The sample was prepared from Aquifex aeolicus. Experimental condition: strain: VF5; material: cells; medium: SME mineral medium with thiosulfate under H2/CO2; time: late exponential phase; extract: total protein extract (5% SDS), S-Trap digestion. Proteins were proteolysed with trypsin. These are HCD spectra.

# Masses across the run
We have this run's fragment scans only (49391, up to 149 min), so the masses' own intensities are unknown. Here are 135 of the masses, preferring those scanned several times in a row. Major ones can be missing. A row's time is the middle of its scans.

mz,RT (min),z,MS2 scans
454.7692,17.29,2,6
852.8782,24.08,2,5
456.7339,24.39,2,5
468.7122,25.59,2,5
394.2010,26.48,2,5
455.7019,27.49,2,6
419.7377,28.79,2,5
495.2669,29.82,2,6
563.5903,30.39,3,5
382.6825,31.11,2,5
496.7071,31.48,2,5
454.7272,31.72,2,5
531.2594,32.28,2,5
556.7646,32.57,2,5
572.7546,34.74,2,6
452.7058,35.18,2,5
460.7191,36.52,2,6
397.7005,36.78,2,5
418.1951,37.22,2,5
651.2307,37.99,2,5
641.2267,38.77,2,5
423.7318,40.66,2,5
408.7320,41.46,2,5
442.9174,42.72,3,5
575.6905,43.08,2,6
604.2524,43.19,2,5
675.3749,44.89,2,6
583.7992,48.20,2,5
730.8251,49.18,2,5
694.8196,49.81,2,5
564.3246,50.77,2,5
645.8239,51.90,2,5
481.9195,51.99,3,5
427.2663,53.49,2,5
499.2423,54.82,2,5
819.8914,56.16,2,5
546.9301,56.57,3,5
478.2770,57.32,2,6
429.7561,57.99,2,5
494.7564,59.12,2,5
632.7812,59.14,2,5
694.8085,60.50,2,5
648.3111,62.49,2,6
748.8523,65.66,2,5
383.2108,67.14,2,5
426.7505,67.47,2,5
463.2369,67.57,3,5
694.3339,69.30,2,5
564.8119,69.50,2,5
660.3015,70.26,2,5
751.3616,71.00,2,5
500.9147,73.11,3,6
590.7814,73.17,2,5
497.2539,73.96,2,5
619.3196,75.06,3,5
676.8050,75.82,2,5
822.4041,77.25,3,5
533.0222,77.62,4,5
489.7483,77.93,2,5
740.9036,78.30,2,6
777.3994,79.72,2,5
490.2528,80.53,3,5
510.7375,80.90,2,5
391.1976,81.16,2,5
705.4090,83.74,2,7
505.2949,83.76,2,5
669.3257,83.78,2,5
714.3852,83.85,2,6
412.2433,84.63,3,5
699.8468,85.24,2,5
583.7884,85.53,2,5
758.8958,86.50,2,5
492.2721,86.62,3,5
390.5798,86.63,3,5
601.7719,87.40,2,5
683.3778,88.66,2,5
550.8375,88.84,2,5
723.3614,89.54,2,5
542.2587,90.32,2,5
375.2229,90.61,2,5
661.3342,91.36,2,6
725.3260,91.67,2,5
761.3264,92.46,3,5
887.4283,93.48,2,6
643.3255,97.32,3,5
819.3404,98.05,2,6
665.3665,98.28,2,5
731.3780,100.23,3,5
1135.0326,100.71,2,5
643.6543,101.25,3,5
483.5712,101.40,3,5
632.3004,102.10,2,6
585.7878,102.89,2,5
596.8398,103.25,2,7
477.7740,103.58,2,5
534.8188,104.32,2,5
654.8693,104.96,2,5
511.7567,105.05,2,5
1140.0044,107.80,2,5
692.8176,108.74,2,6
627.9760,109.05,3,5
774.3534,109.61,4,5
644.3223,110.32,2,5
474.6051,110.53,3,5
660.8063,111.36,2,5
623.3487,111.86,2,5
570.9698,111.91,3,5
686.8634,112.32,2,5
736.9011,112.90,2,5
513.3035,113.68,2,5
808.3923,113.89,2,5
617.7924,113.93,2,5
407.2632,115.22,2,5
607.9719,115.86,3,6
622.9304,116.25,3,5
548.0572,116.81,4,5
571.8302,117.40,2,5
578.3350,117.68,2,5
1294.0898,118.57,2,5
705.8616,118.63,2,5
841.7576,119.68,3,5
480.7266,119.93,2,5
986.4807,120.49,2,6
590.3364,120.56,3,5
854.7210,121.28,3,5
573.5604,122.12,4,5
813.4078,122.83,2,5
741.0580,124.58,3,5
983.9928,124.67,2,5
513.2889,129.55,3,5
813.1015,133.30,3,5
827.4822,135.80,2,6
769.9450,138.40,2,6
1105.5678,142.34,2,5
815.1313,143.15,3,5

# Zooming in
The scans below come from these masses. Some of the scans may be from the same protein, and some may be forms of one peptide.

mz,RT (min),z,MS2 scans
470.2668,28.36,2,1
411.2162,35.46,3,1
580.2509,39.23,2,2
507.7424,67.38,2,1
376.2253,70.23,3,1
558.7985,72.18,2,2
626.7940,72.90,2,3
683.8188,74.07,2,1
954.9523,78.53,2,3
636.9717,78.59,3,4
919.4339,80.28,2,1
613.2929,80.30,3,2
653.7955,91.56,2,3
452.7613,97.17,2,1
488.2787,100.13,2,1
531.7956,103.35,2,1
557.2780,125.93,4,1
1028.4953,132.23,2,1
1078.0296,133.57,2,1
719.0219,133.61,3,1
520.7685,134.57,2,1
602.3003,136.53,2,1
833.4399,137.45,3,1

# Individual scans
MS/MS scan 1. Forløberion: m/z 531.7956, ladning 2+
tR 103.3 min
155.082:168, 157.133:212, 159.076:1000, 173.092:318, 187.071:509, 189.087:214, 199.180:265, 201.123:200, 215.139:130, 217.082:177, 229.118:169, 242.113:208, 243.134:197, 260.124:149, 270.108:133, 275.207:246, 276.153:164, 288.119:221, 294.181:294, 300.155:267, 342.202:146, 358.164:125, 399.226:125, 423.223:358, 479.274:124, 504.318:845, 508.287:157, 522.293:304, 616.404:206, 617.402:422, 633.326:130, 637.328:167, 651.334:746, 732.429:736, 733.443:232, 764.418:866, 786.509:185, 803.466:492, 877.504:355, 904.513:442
Ion assignments: 294.181 y2 +FK, 504.318 y4 +PL, 617.402 y5 +L, 732.429 y6 +D, 803.466 y7 +A, 904.513 y8 +T, 159.076 b2 +SA, 260.124 b3 +T, 479.274 y9-18^2+, 242.113 b3-18, 270.108 int. TAD-18, 288.119 int. TAD
Top candidate: SATADLPLFK [confident, 99%]
Protein: Heterodisulfide reductase subunit B (aq_394, O66714)
Apparently also in the isolation window: GEIIEVFEK/2 at m/z 532.29, with 187.071 b2, 276.153 y2, 300.155 b3, 423.223 y3, 522.293 y4, 651.334 y5, 764.418 y6, 877.504 y7

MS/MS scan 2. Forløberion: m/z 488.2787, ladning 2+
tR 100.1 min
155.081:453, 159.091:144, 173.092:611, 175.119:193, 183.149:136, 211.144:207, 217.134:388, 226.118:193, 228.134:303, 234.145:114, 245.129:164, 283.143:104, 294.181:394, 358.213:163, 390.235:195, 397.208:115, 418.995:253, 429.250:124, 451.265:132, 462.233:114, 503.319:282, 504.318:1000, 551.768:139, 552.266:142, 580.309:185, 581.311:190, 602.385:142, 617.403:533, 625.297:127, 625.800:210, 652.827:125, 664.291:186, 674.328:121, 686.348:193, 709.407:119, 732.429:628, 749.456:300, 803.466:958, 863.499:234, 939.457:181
Against scan 1, the neutral mass is about 87.03 Da lighter. Recurring here: that scan's y2, y4, y5, y6 and y7. Shifted by that mass: that scan's b3 to 173.092 (b2 here).
Ion assignments: 294.181 y2 +FK, 504.318 y4 +PL, 617.403 y5 +L, 732.429 y6 +D, 803.466 y7 +A, 173.092 b2 +AT, 390.235 y3-17, 155.081 b2-18, 226.118 b3-18, 183.149 int. LP-28, 211.144 int. LP, 358.213 int. PLF, 397.208 int. ADLP
Top candidate: ATADLPLFK [confident, 99%]
Protein: Heterodisulfide reductase subunit B (aq_394, O66714)

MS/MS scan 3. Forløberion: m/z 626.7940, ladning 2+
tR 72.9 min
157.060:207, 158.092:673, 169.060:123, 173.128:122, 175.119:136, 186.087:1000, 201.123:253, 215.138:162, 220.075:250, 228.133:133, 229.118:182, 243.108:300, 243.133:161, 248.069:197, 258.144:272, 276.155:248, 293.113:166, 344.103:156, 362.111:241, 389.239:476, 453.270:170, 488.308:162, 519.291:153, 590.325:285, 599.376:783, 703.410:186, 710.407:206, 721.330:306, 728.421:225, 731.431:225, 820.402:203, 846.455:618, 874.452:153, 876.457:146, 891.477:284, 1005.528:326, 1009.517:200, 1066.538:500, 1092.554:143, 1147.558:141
Ion assignments: 276.155 y2 +EK, 389.239 y3 +L, 599.376 y5 +PL, 728.421 y6 +E, 891.477 y7 +Y, 1005.528 y8 +N, 1092.554 y9 +S, 248.069 b2 +C[+57.0215]S, 362.111 b3 +N, 258.144 y2-18, 710.407 y6-18, 874.452 y7-17, 344.103 b3-18, 220.075 a2, 453.270 int. EPLL
Top candidate: C[+57.0215]SNYEPLLEK [probable, 90%]
Protein: Heterodisulfide reductase subunit B (aq_394, O66714)

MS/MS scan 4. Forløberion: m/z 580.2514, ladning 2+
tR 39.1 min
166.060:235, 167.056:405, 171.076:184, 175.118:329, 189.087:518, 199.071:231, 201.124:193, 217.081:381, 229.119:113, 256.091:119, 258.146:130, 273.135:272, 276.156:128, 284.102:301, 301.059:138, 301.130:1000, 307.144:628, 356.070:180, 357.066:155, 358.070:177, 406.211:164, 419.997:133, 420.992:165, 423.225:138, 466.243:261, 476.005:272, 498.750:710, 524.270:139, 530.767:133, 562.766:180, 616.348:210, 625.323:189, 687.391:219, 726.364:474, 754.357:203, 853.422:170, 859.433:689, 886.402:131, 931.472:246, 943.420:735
Ion assignments: 276.156 y2 +EK, 423.225 y3 +F, 524.270 y4 +T, 625.323 y5 +T, 726.364 y6 +T, 886.402 y7 +C[+57.0215], 943.420 y8 +G, 217.081 b2 +DT, 258.146 y2-18, 199.071 b2-18, 256.091 b3-18, 189.087 a2
Top candidate: DTGC[+57.0215]TTTFEK [confident, 99%]
Protein: Heterodisulfide reductase subunit B (aq_394, O66714)

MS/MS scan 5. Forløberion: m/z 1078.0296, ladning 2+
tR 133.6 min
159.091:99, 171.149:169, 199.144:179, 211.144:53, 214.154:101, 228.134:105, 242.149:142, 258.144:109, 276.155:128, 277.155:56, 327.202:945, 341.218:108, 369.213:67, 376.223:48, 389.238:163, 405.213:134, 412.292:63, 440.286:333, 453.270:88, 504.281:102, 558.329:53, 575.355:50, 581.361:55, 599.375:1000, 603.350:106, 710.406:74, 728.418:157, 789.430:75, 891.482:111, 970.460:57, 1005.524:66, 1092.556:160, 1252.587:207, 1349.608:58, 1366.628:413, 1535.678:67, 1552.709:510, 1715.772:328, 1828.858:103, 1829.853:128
Against scan 3, this peptide measures about 902.47 Da heavier. The peaks in common include scan 3's y2, y3, y5, y6, y7, y8 and y9.
Ion assignments: 276.155 y2 +EK, 389.238 y3 +L, 599.375 y5 +PL, 728.418 y6 +E, 891.482 y7 +Y, 1005.524 y8 +N, 1092.556 y9 +S, 1252.587 y10 +C[+57.0215], 1366.628 y11 +N, 1552.709 y12 +W, 1715.772 y13 +Y, 1828.858 y14 +L, 199.144 b2 +VV, 327.202 b3 +Q, 440.286 b4 +L, 603.350 b5 +Y, 789.430 b6 +W, 258.144 y2-18, 581.361 y5-18, 710.406 y6-18, 1349.608 y11-17, 1535.678 y12-17, 171.149 a2, 412.292 a4, 575.355 a5, 211.144 int. PL, 214.154 int. QL-28, 228.134 int. VQ, 242.149 int. QL, 277.155 int. LY, 341.218 int. VQL, 405.213 int. QLY, 453.270 int. EPLL, 504.281 int. VQLY, 159.091 W immonium, 1829.853 y14 isotope
Top candidate: VVQLYWNC[+57.0215]SNYEPLLEK [confident, 99%]
Protein: Heterodisulfide reductase subunit B (aq_394, O66714)

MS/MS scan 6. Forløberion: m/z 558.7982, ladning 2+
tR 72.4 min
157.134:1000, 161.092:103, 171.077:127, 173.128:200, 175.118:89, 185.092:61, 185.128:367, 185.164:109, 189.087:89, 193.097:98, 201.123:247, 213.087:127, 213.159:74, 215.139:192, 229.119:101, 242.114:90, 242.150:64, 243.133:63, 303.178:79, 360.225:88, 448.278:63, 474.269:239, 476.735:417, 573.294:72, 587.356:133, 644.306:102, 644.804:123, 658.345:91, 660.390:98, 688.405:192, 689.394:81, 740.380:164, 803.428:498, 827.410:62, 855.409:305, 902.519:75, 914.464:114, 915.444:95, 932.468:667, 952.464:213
Ion assignments: 360.225 y3 +NVK, 474.269 y4 +N, 587.356 y5 +L, 688.405 y6 +T, 803.428 y7 +D, 932.468 y8 +E, 185.128 b2 +AL, 914.464 y8-18, 915.444 y8-17, 952.464 b9-18, 157.134 a2, 215.139 int. TL, 243.133 int. LE
Top candidate: ALEDTLNNVK [confident, 99%]
Protein: 1-deoxy-D-xylulose-5-phosphate synthase (dxs, O67036)

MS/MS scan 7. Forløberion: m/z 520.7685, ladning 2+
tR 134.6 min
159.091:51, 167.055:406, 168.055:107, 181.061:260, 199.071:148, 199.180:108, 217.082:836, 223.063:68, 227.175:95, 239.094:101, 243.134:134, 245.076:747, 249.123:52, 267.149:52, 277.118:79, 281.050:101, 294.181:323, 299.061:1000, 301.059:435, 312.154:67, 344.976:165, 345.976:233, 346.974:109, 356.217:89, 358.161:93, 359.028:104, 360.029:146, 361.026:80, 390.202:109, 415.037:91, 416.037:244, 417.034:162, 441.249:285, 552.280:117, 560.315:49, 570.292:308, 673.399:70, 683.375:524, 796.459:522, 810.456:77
Ion assignments: 294.181 y2 +FK, 441.249 y3 +F, 570.292 y4 +E, 683.375 y5 +L, 796.459 y6 +L, 245.076 b2 +DE, 358.161 b3 +L, 552.280 y4-18, 217.082 a2, 199.180 int. LL-28, 227.175 int. LL, 243.134 int. EL, 249.123 int. EF-28, 277.118 int. EF, 356.217 int. ELL, 390.202 int. LEF
Top candidate: DELLEFFK [confident, 99%]
Protein: Heterodisulfide reductase subunit B (aq_394, O66714)

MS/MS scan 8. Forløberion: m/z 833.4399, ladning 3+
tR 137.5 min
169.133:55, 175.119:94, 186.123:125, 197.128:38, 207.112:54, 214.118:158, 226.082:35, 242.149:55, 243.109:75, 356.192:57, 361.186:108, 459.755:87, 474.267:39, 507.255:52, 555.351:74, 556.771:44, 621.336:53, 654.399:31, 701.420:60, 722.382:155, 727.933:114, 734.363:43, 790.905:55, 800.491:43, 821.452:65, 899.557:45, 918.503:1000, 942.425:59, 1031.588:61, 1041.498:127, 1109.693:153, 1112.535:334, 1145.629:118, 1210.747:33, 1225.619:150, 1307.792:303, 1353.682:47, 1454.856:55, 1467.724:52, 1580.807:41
Ion assignments: 175.119 y1 +R, 474.267 y4 +AID, 621.336 y5 +F, 722.382 y6 +T, 821.452 y7 +V, 918.503 y8 +P, 459.755 y8^2+, 1031.588 y9 +L, 1145.629 y10 +N, 942.425 b8, 1041.498 b9 +V, 1112.535 b10 +A, 556.771 b10^2+, 1225.619 b11 +L, 1353.682 b12 +Q, 1467.724 b13 +N, 734.363 b13^2+, 1580.807 b14 +L, 790.905 b14^2+, 207.112 a2, 169.133 int. PV-28, 197.128 int. PV, 242.149 int. LQ, 243.109 int. QN, 356.192 int. LQN
Top candidate: AYDQVIHDVALQNLPVTFAIDR [confident, 99%]
Protein: 1-deoxy-D-xylulose-5-phosphate synthase (dxs, O67036)

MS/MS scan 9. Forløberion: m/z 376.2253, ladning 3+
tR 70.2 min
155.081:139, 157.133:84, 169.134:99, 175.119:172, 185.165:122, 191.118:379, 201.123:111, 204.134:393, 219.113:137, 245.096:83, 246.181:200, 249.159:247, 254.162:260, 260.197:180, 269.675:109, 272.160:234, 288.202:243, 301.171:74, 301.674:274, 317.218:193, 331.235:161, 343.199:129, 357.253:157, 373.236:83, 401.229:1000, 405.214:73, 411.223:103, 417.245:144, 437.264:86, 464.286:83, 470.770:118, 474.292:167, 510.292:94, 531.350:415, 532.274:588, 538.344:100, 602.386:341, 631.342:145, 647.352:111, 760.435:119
Ion assignments: 411.223 y3 +YTK, 510.292 y4 +V, 647.352 y5 +H, 760.435 y6 +L, 437.264 y7^2+ +L, 155.081 b2 +GP
Top candidate: GPVLLHVYTK [probable, 90%]
Protein: 1-deoxy-D-xylulose-5-phosphate synthase (dxs, O67036)

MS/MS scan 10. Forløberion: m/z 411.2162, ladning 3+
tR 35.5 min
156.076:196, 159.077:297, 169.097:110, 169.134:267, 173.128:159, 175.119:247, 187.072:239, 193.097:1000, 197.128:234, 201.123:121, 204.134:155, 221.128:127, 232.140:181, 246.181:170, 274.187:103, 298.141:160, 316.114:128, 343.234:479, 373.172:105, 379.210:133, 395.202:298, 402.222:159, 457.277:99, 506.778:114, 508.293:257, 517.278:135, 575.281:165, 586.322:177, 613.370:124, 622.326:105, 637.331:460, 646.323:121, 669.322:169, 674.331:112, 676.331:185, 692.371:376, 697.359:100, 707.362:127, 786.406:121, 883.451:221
Ion assignments: 246.181 y2 +VK, 343.234 y3 +P, 457.277 y4 +N, 586.322 y5 +E, 786.406 y7 +AE, 883.451 y8 +P, 517.278 b5, 646.323 b6 +E, 697.359 y6-18, 193.097 a2, 298.141 int. PAE
Top candidate: GYKPAEENPVK [confident, 99%]
Protein: 1-deoxy-D-xylulose-5-phosphate synthase (dxs, O67036)

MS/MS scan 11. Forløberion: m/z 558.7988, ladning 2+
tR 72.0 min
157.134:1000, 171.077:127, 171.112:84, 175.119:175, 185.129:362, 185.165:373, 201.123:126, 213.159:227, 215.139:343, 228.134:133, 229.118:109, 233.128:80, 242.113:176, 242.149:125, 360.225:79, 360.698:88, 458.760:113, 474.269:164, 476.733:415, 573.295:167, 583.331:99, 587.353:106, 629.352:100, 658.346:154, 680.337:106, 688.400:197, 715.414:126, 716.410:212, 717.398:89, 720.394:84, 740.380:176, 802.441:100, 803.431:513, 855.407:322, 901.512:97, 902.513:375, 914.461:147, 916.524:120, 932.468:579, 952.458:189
Same precursor as scan 6 and at about the same time. Recurring here: that scan's b2, y3, y4, y5, y6, y7 and y8.
Ion assignments: 360.225 y3 +NVK, 474.269 y4 +N, 587.353 y5 +L, 688.400 y6 +T, 803.431 y7 +D, 932.468 y8 +E, 185.129 b2 +AL, 914.461 y8-18, 157.134 a2
Top candidate: ALEDTLNNVK [confident, 99%]
Protein: 1-deoxy-D-xylulose-5-phosphate synthase (dxs, O67036)

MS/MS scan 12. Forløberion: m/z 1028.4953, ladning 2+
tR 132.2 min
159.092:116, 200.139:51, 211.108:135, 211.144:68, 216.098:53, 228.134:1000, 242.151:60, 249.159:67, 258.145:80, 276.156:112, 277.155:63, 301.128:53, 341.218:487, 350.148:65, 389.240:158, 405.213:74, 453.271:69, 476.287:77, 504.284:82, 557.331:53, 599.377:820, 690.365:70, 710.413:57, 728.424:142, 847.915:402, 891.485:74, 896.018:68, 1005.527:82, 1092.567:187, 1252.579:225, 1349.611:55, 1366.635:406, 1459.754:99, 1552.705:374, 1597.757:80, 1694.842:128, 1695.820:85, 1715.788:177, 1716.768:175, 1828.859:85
Against scan 5, the neutral mass is about 99.07 Da lighter. The peaks in common include that scan's y7, y8, y9, y10, y11, y12, y13 and y14. Moved by the same mass: scan 5's b3 to 228.134 (b2 here), b4 to 341.218 (b3 here), b5 to 504.284 (b4 here), b6 to 690.365 (b5 here).
Ion assignments: 276.156 y2 +EK, 389.240 y3 +L, 599.377 y5 +PL, 728.424 y6 +E, 891.485 y7 +Y, 1005.527 y8 +N, 1092.567 y9 +S, 1252.579 y10 +C[+57.0215], 1366.635 y11 +N, 1552.705 y12 +W, 1715.788 y13 +Y, 1828.859 y14 +L, 228.134 b2 +VQ, 341.218 b3 +L, 504.284 b4 +Y, 690.365 b5 +W, 258.145 y2-18, 710.413 y6-18, 1349.611 y11-17, 211.108 b2-17, 200.139 a2, 476.287 a4, 211.144 int. PL, 242.151 int. QL, 249.159 int. LY-28, 277.155 int. LY, 301.128 int. WN, 350.148 int. YW, 405.213 int. QLY, 453.271 int. EPLL, 159.092 W immonium
Top candidate: VQLYWNC[+57.0215]SNYEPLLEK [confident, 99%]
Protein: Heterodisulfide reductase subunit B (aq_394, O66714)

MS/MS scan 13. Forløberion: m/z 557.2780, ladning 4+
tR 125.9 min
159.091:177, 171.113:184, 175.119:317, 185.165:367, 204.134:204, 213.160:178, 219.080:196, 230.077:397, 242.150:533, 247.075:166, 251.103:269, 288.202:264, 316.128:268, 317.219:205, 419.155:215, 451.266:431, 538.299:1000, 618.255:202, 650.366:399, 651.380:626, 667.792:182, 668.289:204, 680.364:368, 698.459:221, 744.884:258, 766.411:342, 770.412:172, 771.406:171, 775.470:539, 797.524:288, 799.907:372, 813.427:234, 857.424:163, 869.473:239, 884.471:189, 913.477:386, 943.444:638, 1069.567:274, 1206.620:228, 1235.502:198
Ion assignments: 175.119 y1 +R, 288.202 y2 +L, 451.266 y3 +Y, 538.299 y4 +S, 651.380 y5 +L, 766.411 y6 +D, 913.477 y7 +F, 1069.567 y9 +GV, 1206.620 y10 +H, 799.907 y14^2+, 857.424 y15^2+ +D, 943.444 y17^2+ +GD, 242.150 b3 +AGL, 171.113 int. GL, 185.165 int. LV-28, 213.160 int. LV, 251.103 int. SY
Top candidate: AGLVGDDGPTHHGVFDLSYLR [confident, 99%]
Protein: 1-deoxy-D-xylulose-5-phosphate synthase (dxs, O67036)

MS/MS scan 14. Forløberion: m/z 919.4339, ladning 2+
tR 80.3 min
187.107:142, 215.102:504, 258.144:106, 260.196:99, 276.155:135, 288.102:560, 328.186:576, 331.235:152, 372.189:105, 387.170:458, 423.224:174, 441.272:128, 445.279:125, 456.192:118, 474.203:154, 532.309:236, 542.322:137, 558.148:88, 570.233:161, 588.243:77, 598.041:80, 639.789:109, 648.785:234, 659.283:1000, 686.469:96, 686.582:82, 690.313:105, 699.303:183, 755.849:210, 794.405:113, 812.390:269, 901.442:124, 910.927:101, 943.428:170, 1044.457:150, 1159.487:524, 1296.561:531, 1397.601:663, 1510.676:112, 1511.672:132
Compared with scan 4, this peptide measures about 678.37 Da heavier. Shared peaks include scan 4's y2, y3 and y8.
Ion assignments: 276.155 y2 +EK, 423.224 y3 +F, 943.428 y8, 1044.457 y9 +T, 1159.487 y10 +D, 1296.561 y11 +H, 648.785 y11^2+, 1397.601 y12 +T, 699.303 y12^2+, 1510.676 y13 +I, 755.849 y13^2+, 812.390 y14^2+ +I, 215.102 b2 +DV, 328.186 b3 +I, 441.272 b4 +I, 542.322 b5 +T, 794.405 b7 +HD, 258.144 y2-18, 187.107 a2, 910.927 prec-17^2+, 1511.672 y13 isotope
Top candidate: DVIITHDTGC[+57.0215]TTTFEK [confident, 99%]
Protein: Heterodisulfide reductase subunit B (aq_394, O66714)

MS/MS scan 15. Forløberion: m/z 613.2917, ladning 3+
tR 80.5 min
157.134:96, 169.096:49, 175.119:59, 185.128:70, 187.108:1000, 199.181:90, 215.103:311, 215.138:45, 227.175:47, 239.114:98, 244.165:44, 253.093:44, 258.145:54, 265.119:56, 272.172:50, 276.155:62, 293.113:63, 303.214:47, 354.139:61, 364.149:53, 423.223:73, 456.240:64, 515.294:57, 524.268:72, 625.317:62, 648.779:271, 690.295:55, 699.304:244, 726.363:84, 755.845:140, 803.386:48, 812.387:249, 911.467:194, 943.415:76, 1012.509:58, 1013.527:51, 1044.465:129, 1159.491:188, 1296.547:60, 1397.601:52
The same neutral mass as scan 14, in a different charge state and at about the same time. The peaks in common include scan 14's y9, y10, y11, y11^2+, y12, y12^2+, y13^2+ and y14^2+.
Ion assignments: 276.155 y2 +EK, 423.223 y3 +F, 524.268 y4 +T, 625.317 y5 +T, 726.363 y6 +T, 943.415 y8 +GC[+57.0215], 1044.465 y9 +T, 1159.491 y10 +D, 1296.547 y11 +H, 648.779 y11^2+, 1397.601 y12 +T, 699.304 y12^2+, 755.845 y13^2+ +I, 812.387 y14^2+ +I, 215.103 b2 +DV, 258.145 y2-18, 690.295 y12-18^2+, 803.386 y14-18^2+, 187.108 a2, 199.181 int. II-28, 215.138 int. IT, 227.175 int. II, 239.114 int. TH, 253.093 int. HD, 354.139 int. THD
Top candidate: DVIITHDTGC[+57.0215]TTTFEK [confident, 99%]
Protein: Heterodisulfide reductase subunit B (aq_394, O66714)

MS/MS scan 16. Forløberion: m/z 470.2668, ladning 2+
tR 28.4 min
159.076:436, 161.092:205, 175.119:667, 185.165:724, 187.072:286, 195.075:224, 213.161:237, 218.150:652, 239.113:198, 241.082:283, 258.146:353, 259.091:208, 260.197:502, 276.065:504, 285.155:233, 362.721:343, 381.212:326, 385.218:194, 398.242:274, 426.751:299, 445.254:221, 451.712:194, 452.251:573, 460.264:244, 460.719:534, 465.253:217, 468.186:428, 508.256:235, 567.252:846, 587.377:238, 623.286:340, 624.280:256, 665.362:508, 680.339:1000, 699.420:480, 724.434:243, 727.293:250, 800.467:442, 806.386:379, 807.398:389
Ion assignments: no assignments
Top candidate: no confident match

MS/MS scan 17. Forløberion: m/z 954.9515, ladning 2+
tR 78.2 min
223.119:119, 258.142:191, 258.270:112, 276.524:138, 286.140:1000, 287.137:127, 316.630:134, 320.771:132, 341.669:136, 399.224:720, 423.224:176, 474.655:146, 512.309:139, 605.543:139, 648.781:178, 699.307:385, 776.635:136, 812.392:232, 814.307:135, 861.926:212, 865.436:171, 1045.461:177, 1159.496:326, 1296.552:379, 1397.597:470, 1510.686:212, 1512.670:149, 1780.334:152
Compared with scan 15, the neutral mass is about 71.04 Da heavier. Recurring here: that scan's y3, y10, y11, y11^2+, y12, y12^2+ and y14^2+. Shifted by that mass: scan 15's b2 to 286.140 (b3 here).
Ion assignments: 423.224 y3 +FEK, 1159.496 y10, 1296.552 y11 +H, 648.781 y11^2+, 1397.597 y12 +T, 699.307 y12^2+, 1510.686 y13 +I, 812.392 y14^2+ +I, 861.926 y15^2+ +V, 286.140 b3 +ADV, 399.224 b4 +I, 512.309 b5 +I, 865.436 b8 +THD, 258.142 a3
Top candidate: ADVIITHDTGC[+57.0215]TTTFEK [confident, 99%]
Protein: Heterodisulfide reductase subunit B (aq_394, O66714)

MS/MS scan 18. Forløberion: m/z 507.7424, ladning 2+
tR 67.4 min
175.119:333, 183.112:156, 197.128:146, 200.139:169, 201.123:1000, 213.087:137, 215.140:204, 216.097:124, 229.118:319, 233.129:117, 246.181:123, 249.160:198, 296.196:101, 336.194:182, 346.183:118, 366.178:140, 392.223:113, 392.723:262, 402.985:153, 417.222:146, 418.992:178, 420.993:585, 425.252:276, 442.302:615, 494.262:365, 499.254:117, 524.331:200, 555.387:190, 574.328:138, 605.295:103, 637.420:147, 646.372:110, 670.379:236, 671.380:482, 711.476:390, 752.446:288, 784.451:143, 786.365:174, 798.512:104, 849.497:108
Ion assignments: 494.262 y4, 786.365 y6 +YE, 229.118 b2 +DL, 605.295 y5-18, 201.123 a2
Top candidate: DLYEPYSK [unlikely, 35%]
Protein: Heterodisulfide reductase subunit B (aq_394, O66714), if the peptide is right

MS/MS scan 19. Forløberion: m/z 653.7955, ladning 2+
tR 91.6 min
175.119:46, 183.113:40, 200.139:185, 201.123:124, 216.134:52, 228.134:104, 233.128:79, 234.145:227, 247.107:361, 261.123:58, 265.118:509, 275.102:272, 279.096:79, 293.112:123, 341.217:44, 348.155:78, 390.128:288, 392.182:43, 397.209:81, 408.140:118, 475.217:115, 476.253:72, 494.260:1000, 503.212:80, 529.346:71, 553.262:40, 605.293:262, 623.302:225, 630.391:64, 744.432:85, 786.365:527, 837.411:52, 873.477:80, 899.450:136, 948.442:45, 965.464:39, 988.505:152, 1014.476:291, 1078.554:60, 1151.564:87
Ion assignments: 234.145 y2 +SK, 397.209 y3 +Y, 494.260 y4 +P, 623.302 y5 +E, 786.365 y6 +Y, 899.450 y7 +L, 1014.476 y8 +D, 293.112 b2 +EY, 408.140 b3 +D, 216.134 y2-18, 476.253 y4-18, 605.293 y5-18, 275.102 b2-18, 390.128 b3-18, 503.212 b4-18, 265.118 a2, 233.128 int. PY-28, 261.123 int. PY, 279.096 int. YD, 348.155 int. PYS, 392.182 int. YDL
Top candidate: EYDLYEPYSK [confident, 99%]
Protein: Heterodisulfide reductase subunit B (aq_394, O66714)

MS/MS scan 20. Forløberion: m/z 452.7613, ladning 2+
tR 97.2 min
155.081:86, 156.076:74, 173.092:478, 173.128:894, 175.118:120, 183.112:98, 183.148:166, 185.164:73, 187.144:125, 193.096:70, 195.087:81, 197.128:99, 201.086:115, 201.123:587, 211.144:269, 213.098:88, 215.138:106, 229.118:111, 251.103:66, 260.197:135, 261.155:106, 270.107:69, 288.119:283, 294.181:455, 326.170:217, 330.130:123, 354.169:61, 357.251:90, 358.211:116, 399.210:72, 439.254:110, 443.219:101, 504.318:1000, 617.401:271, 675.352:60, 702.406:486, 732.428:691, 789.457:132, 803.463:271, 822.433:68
Against scan 2, this peptide measures about 71.03 Da lighter. Recurring here: scan 2's y2, y4, y5, y6 and y7.
Ion assignments: 294.181 y2 +FK, 504.318 y4 +PL, 617.401 y5 +L, 732.428 y6 +D, 803.463 y7 +A, 173.092 b2 +TA, 288.119 b3 +D, 155.081 b2-18, 270.107 b3-18, 183.148 int. LP-28, 201.123 int. DL-28, 211.144 int. LP, 229.118 int. DL, 326.170 int. DLP, 358.211 int. PLF, 439.254 int. DLPL
Top candidate: TADLPLFK [confident, 99%]
Protein: Heterodisulfide reductase subunit B (aq_394, O66714)

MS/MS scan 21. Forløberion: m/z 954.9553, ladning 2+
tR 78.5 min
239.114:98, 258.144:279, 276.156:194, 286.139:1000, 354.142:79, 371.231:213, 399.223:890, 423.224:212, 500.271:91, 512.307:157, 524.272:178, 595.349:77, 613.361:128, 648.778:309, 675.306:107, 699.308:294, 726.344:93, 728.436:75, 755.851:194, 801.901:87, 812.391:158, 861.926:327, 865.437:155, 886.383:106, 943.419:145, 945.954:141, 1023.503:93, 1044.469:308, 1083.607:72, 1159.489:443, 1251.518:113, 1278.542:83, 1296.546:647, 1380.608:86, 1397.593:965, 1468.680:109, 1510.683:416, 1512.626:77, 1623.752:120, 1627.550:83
Same precursor as scan 17 and at about the same time. The peaks in common include that scan's y10, y11, y11^2+, y12, y12^2+, y13, y14^2+ and y15^2+.
Ion assignments: 276.156 y2 +EK, 423.224 y3 +F, 524.272 y4 +T, 886.383 y7 +C[+57.0215]TT, 943.419 y8 +G, 1044.469 y9 +T, 1159.489 y10 +D, 1296.546 y11 +H, 648.778 y11^2+, 1397.593 y12 +T, 699.308 y12^2+, 1510.683 y13 +I, 755.851 y13^2+, 1623.752 y14 +I, 812.391 y14^2+, 861.926 y15^2+ +V, 286.139 b3 +ADV, 399.223 b4 +I, 512.307 b5 +I, 613.361 b6 +T, 865.437 b8 +HD, 1023.503 b10 +TG, 1278.542 y11-18, 595.349 b6-18, 1468.680 b14-18, 258.144 a3, 371.231 a4, 945.954 prec-18^2+, 239.114 int. TH, 354.142 int. THD
Top candidate: ADVIITHDTGC[+57.0215]TTTFEK [confident, 99%]
Protein: Heterodisulfide reductase subunit B (aq_394, O66714)

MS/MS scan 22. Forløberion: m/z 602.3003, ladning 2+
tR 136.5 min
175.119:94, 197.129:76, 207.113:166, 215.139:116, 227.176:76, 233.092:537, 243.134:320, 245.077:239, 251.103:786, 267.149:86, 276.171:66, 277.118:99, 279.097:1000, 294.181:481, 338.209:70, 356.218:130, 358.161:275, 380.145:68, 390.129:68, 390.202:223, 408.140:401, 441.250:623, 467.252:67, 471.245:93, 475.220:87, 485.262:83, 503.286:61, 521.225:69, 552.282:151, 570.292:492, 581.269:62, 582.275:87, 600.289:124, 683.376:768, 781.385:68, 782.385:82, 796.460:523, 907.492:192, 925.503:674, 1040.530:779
Relative to scan 7, the neutral mass is about 163.06 Da heavier. The peaks in common include scan 7's y2, y3, y4, y5 and y6. Shifted by that mass: that scan's b2 to 408.140 (b3 here), b3 to 521.225 (b4 here).
Ion assignments: 294.181 y2 +FK, 441.250 y3 +F, 570.292 y4 +E, 683.376 y5 +L, 796.460 y6 +L, 925.503 y7 +E, 1040.530 y8 +D, 279.097 b2 +YD, 408.140 b3 +E, 521.225 b4 +L, 276.171 y2-18, 552.282 y4-18, 907.492 y7-18, 390.129 b3-18, 251.103 a2, 380.145 a3, 215.139 int. EL-28, 227.176 int. LL, 243.134 int. EL, 245.077 int. DE, 277.118 int. EF, 338.209 int. ELL-18, 356.218 int. ELL, 358.161 int. DEL, 390.202 int. LEF, 471.245 int. DELL, 485.262 int. ELLE, 503.286 int. LLEF
Top candidate: YDELLEFFK [confident, 99%]
Protein: Heterodisulfide reductase subunit B (aq_394, O66714)

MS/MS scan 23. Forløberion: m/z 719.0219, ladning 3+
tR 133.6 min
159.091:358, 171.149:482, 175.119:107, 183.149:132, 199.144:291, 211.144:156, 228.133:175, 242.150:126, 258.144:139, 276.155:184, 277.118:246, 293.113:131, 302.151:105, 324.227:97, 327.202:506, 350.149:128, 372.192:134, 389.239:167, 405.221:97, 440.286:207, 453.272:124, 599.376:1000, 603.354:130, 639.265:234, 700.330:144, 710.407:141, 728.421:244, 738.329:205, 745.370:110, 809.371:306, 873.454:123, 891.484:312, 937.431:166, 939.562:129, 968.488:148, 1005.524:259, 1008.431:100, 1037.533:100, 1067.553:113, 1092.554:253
The same neutral mass as scan 5, in a different charge state and at about the same time. Recurring here: scan 5's b5, y2, y3, y5, y6, y7, y8 and y9.
Ion assignments: 276.155 y2 +EK, 389.239 y3 +L, 599.376 y5 +PL, 728.421 y6 +E, 891.484 y7 +Y, 1005.524 y8 +N, 1092.554 y9 +S, 199.144 b2 +VV, 327.202 b3 +Q, 440.286 b4 +L, 603.354 b5 +Y, 258.144 y2-18, 710.407 y6-18, 171.149 a2, 183.149 int. PL-28, 211.144 int. PL, 228.133 int. VQ, 242.150 int. QL, 293.113 int. YE, 324.227 int. PLL, 350.149 int. YW, 453.272 int. EPLL, 159.091 W immonium
Top candidate: VVQLYWNC[+57.0215]SNYEPLLEK [confident, 99%]
Protein: Heterodisulfide reductase subunit B (aq_394, O66714)

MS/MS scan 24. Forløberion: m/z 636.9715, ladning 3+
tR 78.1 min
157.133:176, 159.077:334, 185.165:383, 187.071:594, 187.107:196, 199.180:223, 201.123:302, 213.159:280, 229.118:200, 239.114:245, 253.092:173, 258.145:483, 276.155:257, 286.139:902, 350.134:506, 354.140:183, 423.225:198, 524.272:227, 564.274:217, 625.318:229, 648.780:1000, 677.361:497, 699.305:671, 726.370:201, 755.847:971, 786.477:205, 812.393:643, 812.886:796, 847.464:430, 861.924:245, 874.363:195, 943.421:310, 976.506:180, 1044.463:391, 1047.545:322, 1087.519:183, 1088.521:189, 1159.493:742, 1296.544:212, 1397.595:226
Same neutral mass as scan 21, at another charge and at about the same time. The peaks in common include that scan's y10, y11, y11^2+, y12, y12^2+, y13^2+, y14^2+ and y15^2+.
Ion assignments: 276.155 y2 +EK, 423.225 y3 +F, 524.272 y4 +T, 625.318 y5 +T, 726.370 y6 +T, 943.421 y8 +GC[+57.0215], 1044.463 y9 +T, 1159.493 y10 +D, 1296.544 y11 +H, 648.780 y11^2+, 1397.595 y12 +T, 699.305 y12^2+, 755.847 y13^2+ +I, 812.393 y14^2+ +I, 861.924 y15^2+ +V, 187.071 b2 +AD, 286.139 b3 +V, 159.077 a2, 258.145 a3, 185.165 int. VI-28, 213.159 int. VI, 239.114 int. TH, 253.092 int. HD, 354.140 int. THD
Top candidate: ADVIITHDTGC[+57.0215]TTTFEK [confident, 99%]
Protein: Heterodisulfide reductase subunit B (aq_394, O66714)

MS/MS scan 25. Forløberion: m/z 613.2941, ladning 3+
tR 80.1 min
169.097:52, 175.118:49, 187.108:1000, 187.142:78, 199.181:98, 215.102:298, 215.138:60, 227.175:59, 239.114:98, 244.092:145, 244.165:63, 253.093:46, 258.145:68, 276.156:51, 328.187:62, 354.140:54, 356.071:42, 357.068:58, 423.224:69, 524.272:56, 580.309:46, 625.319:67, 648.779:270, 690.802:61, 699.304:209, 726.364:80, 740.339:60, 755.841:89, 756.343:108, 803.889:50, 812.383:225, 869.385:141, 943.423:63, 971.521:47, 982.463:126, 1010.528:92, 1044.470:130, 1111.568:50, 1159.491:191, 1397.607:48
Same precursor as scan 15 and at about the same time. Shared peaks include scan 15's y8, y9, y10, y11^2+, y12, y12^2+, y13^2+ and y14^2+.
Ion assignments: 276.156 y2 +EK, 423.224 y3 +F, 524.272 y4 +T, 625.319 y5 +T, 726.364 y6 +T, 943.423 y8 +GC[+57.0215], 1044.470 y9 +T, 1159.491 y10 +D, 648.779 y11^2+ +H, 1397.607 y12 +T, 699.304 y12^2+, 755.841 y13^2+ +I, 812.383 y14^2+ +I, 215.102 b2 +DV, 328.187 b3 +I, 258.145 y2-18, 187.108 a2, 187.142 int. IT-28, 199.181 int. II-28, 215.138 int. IT, 227.175 int. II, 239.114 int. TH, 253.093 int. HD, 354.140 int. THD, 756.343 y13^2+ isotope
Top candidate: DVIITHDTGC[+57.0215]TTTFEK [confident, 99%]
Protein: Heterodisulfide reductase subunit B (aq_394, O66714)

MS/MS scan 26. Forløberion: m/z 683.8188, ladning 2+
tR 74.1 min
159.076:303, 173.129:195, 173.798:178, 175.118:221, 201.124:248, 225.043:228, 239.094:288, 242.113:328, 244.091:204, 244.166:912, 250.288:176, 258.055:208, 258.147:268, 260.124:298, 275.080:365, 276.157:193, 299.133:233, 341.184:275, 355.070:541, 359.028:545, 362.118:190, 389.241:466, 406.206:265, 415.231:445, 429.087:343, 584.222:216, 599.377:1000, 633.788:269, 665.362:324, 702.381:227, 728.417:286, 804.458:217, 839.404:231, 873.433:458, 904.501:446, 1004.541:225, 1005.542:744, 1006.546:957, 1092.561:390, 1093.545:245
Against scan 3, this peptide measures about 114.05 Da heavier. Shared peaks include scan 3's y2, y3, y5, y6, y8 and y9. Shifted by that mass: that scan's b2 to 362.118 (b3 here).
Ion assignments: 276.157 y2 +EK, 389.241 y3 +L, 599.377 y5 +PL, 728.417 y6 +E, 1005.542 y8 +NY, 1092.561 y9 +S, 275.080 b2 +NC[+57.0215], 362.118 b3 +S, 258.147 y2-18, 258.055 b2-17
Top candidate: NC[+57.0215]SNYEPLLEK [confident, 99%]
Protein: Heterodisulfide reductase subunit B (aq_394, O66714)

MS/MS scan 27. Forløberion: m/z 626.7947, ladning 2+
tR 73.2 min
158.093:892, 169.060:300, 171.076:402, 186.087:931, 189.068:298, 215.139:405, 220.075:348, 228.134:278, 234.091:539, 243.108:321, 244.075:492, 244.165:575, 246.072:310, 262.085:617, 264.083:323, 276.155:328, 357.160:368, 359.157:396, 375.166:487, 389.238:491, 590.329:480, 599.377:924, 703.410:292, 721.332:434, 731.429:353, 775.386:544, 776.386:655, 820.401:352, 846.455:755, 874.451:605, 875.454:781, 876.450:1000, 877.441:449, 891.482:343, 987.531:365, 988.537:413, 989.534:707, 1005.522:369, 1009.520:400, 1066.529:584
Same precursor as scan 3 and at about the same time. Recurring here: that scan's y2, y3, y5, y7 and y8.
Ion assignments: 276.155 y2 +EK, 389.238 y3 +L, 599.377 y5 +PL, 891.482 y7 +YE, 1005.522 y8 +N, 874.451 y7-17, 220.075 a2
Top candidate: C[+57.0215]SNYEPLLEK [confident, 98%]
Protein: Heterodisulfide reductase subunit B (aq_394, O66714)

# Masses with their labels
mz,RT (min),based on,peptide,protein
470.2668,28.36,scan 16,not assigned,-
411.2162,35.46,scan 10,GYKPAEENPVK,dxs
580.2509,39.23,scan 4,DTGC[+57.0215]TTTFEK,Heterodisulfide reductase subunit B (O66714)
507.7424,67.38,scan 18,DLYEPYSK (only a guess),"Heterodisulfide reductase subunit B (O66714), if the peptide is right"
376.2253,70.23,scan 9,GPVLLHVYTK,dxs
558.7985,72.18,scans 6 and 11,ALEDTLNNVK,dxs
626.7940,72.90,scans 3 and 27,C[+57.0215]SNYEPLLEK,Heterodisulfide reductase subunit B (O66714)
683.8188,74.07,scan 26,NC[+57.0215]SNYEPLLEK,Heterodisulfide reductase subunit B (O66714)
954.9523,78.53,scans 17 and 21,ADVIITHDTGC[+57.0215]TTTFEK,Heterodisulfide reductase subunit B (O66714)
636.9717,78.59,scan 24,ADVIITHDTGC[+57.0215]TTTFEK,Heterodisulfide reductase subunit B (O66714)
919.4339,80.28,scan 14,DVIITHDTGC[+57.0215]TTTFEK,Heterodisulfide reductase subunit B (O66714)
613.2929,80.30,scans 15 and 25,DVIITHDTGC[+57.0215]TTTFEK,Heterodisulfide reductase subunit B (O66714)
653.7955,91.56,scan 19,EYDLYEPYSK,Heterodisulfide reductase subunit B (O66714)
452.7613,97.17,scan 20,TADLPLFK,Heterodisulfide reductase subunit B (O66714)
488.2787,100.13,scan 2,ATADLPLFK,Heterodisulfide reductase subunit B (O66714)
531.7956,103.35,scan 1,SATADLPLFK,Heterodisulfide reductase subunit B (O66714)
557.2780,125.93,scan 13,AGLVGDDGPTHHGVFDLSYLR,dxs
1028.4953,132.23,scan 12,VQLYWNC[+57.0215]SNYEPLLEK,Heterodisulfide reductase subunit B (O66714)
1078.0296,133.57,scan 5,VVQLYWNC[+57.0215]SNYEPLLEK,Heterodisulfide reductase subunit B (O66714)
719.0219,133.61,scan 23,VVQLYWNC[+57.0215]SNYEPLLEK,Heterodisulfide reductase subunit B (O66714)
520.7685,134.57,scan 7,DELLEFFK,Heterodisulfide reductase subunit B (O66714)
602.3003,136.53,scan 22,YDELLEFFK,Heterodisulfide reductase subunit B (O66714)
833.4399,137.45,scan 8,AYDQVIHDVALQNLPVTFAIDR,dxs

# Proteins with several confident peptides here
- Scans 1, 2, 3, 4, 5, 7, 12, 14, 15, 17, 19, 20, 21, 22, 23, 24, 25, 26 and 27: 13 peptides of Heterodisulfide reductase subunit B (aq_394, O66714). These scans cover residues 42-58, 92-108, 137-155 and 165-174 of its 175 residues. Scan 18 may belong here too.
- Scans 6, 8, 9, 10, 11 and 13: 5 peptides of 1-deoxy-D-xylulose-5-phosphate synthase (dxs, O67036). These scans cover residues 261-270, 274-283, 287-297 and 398-440 of its 628 residues.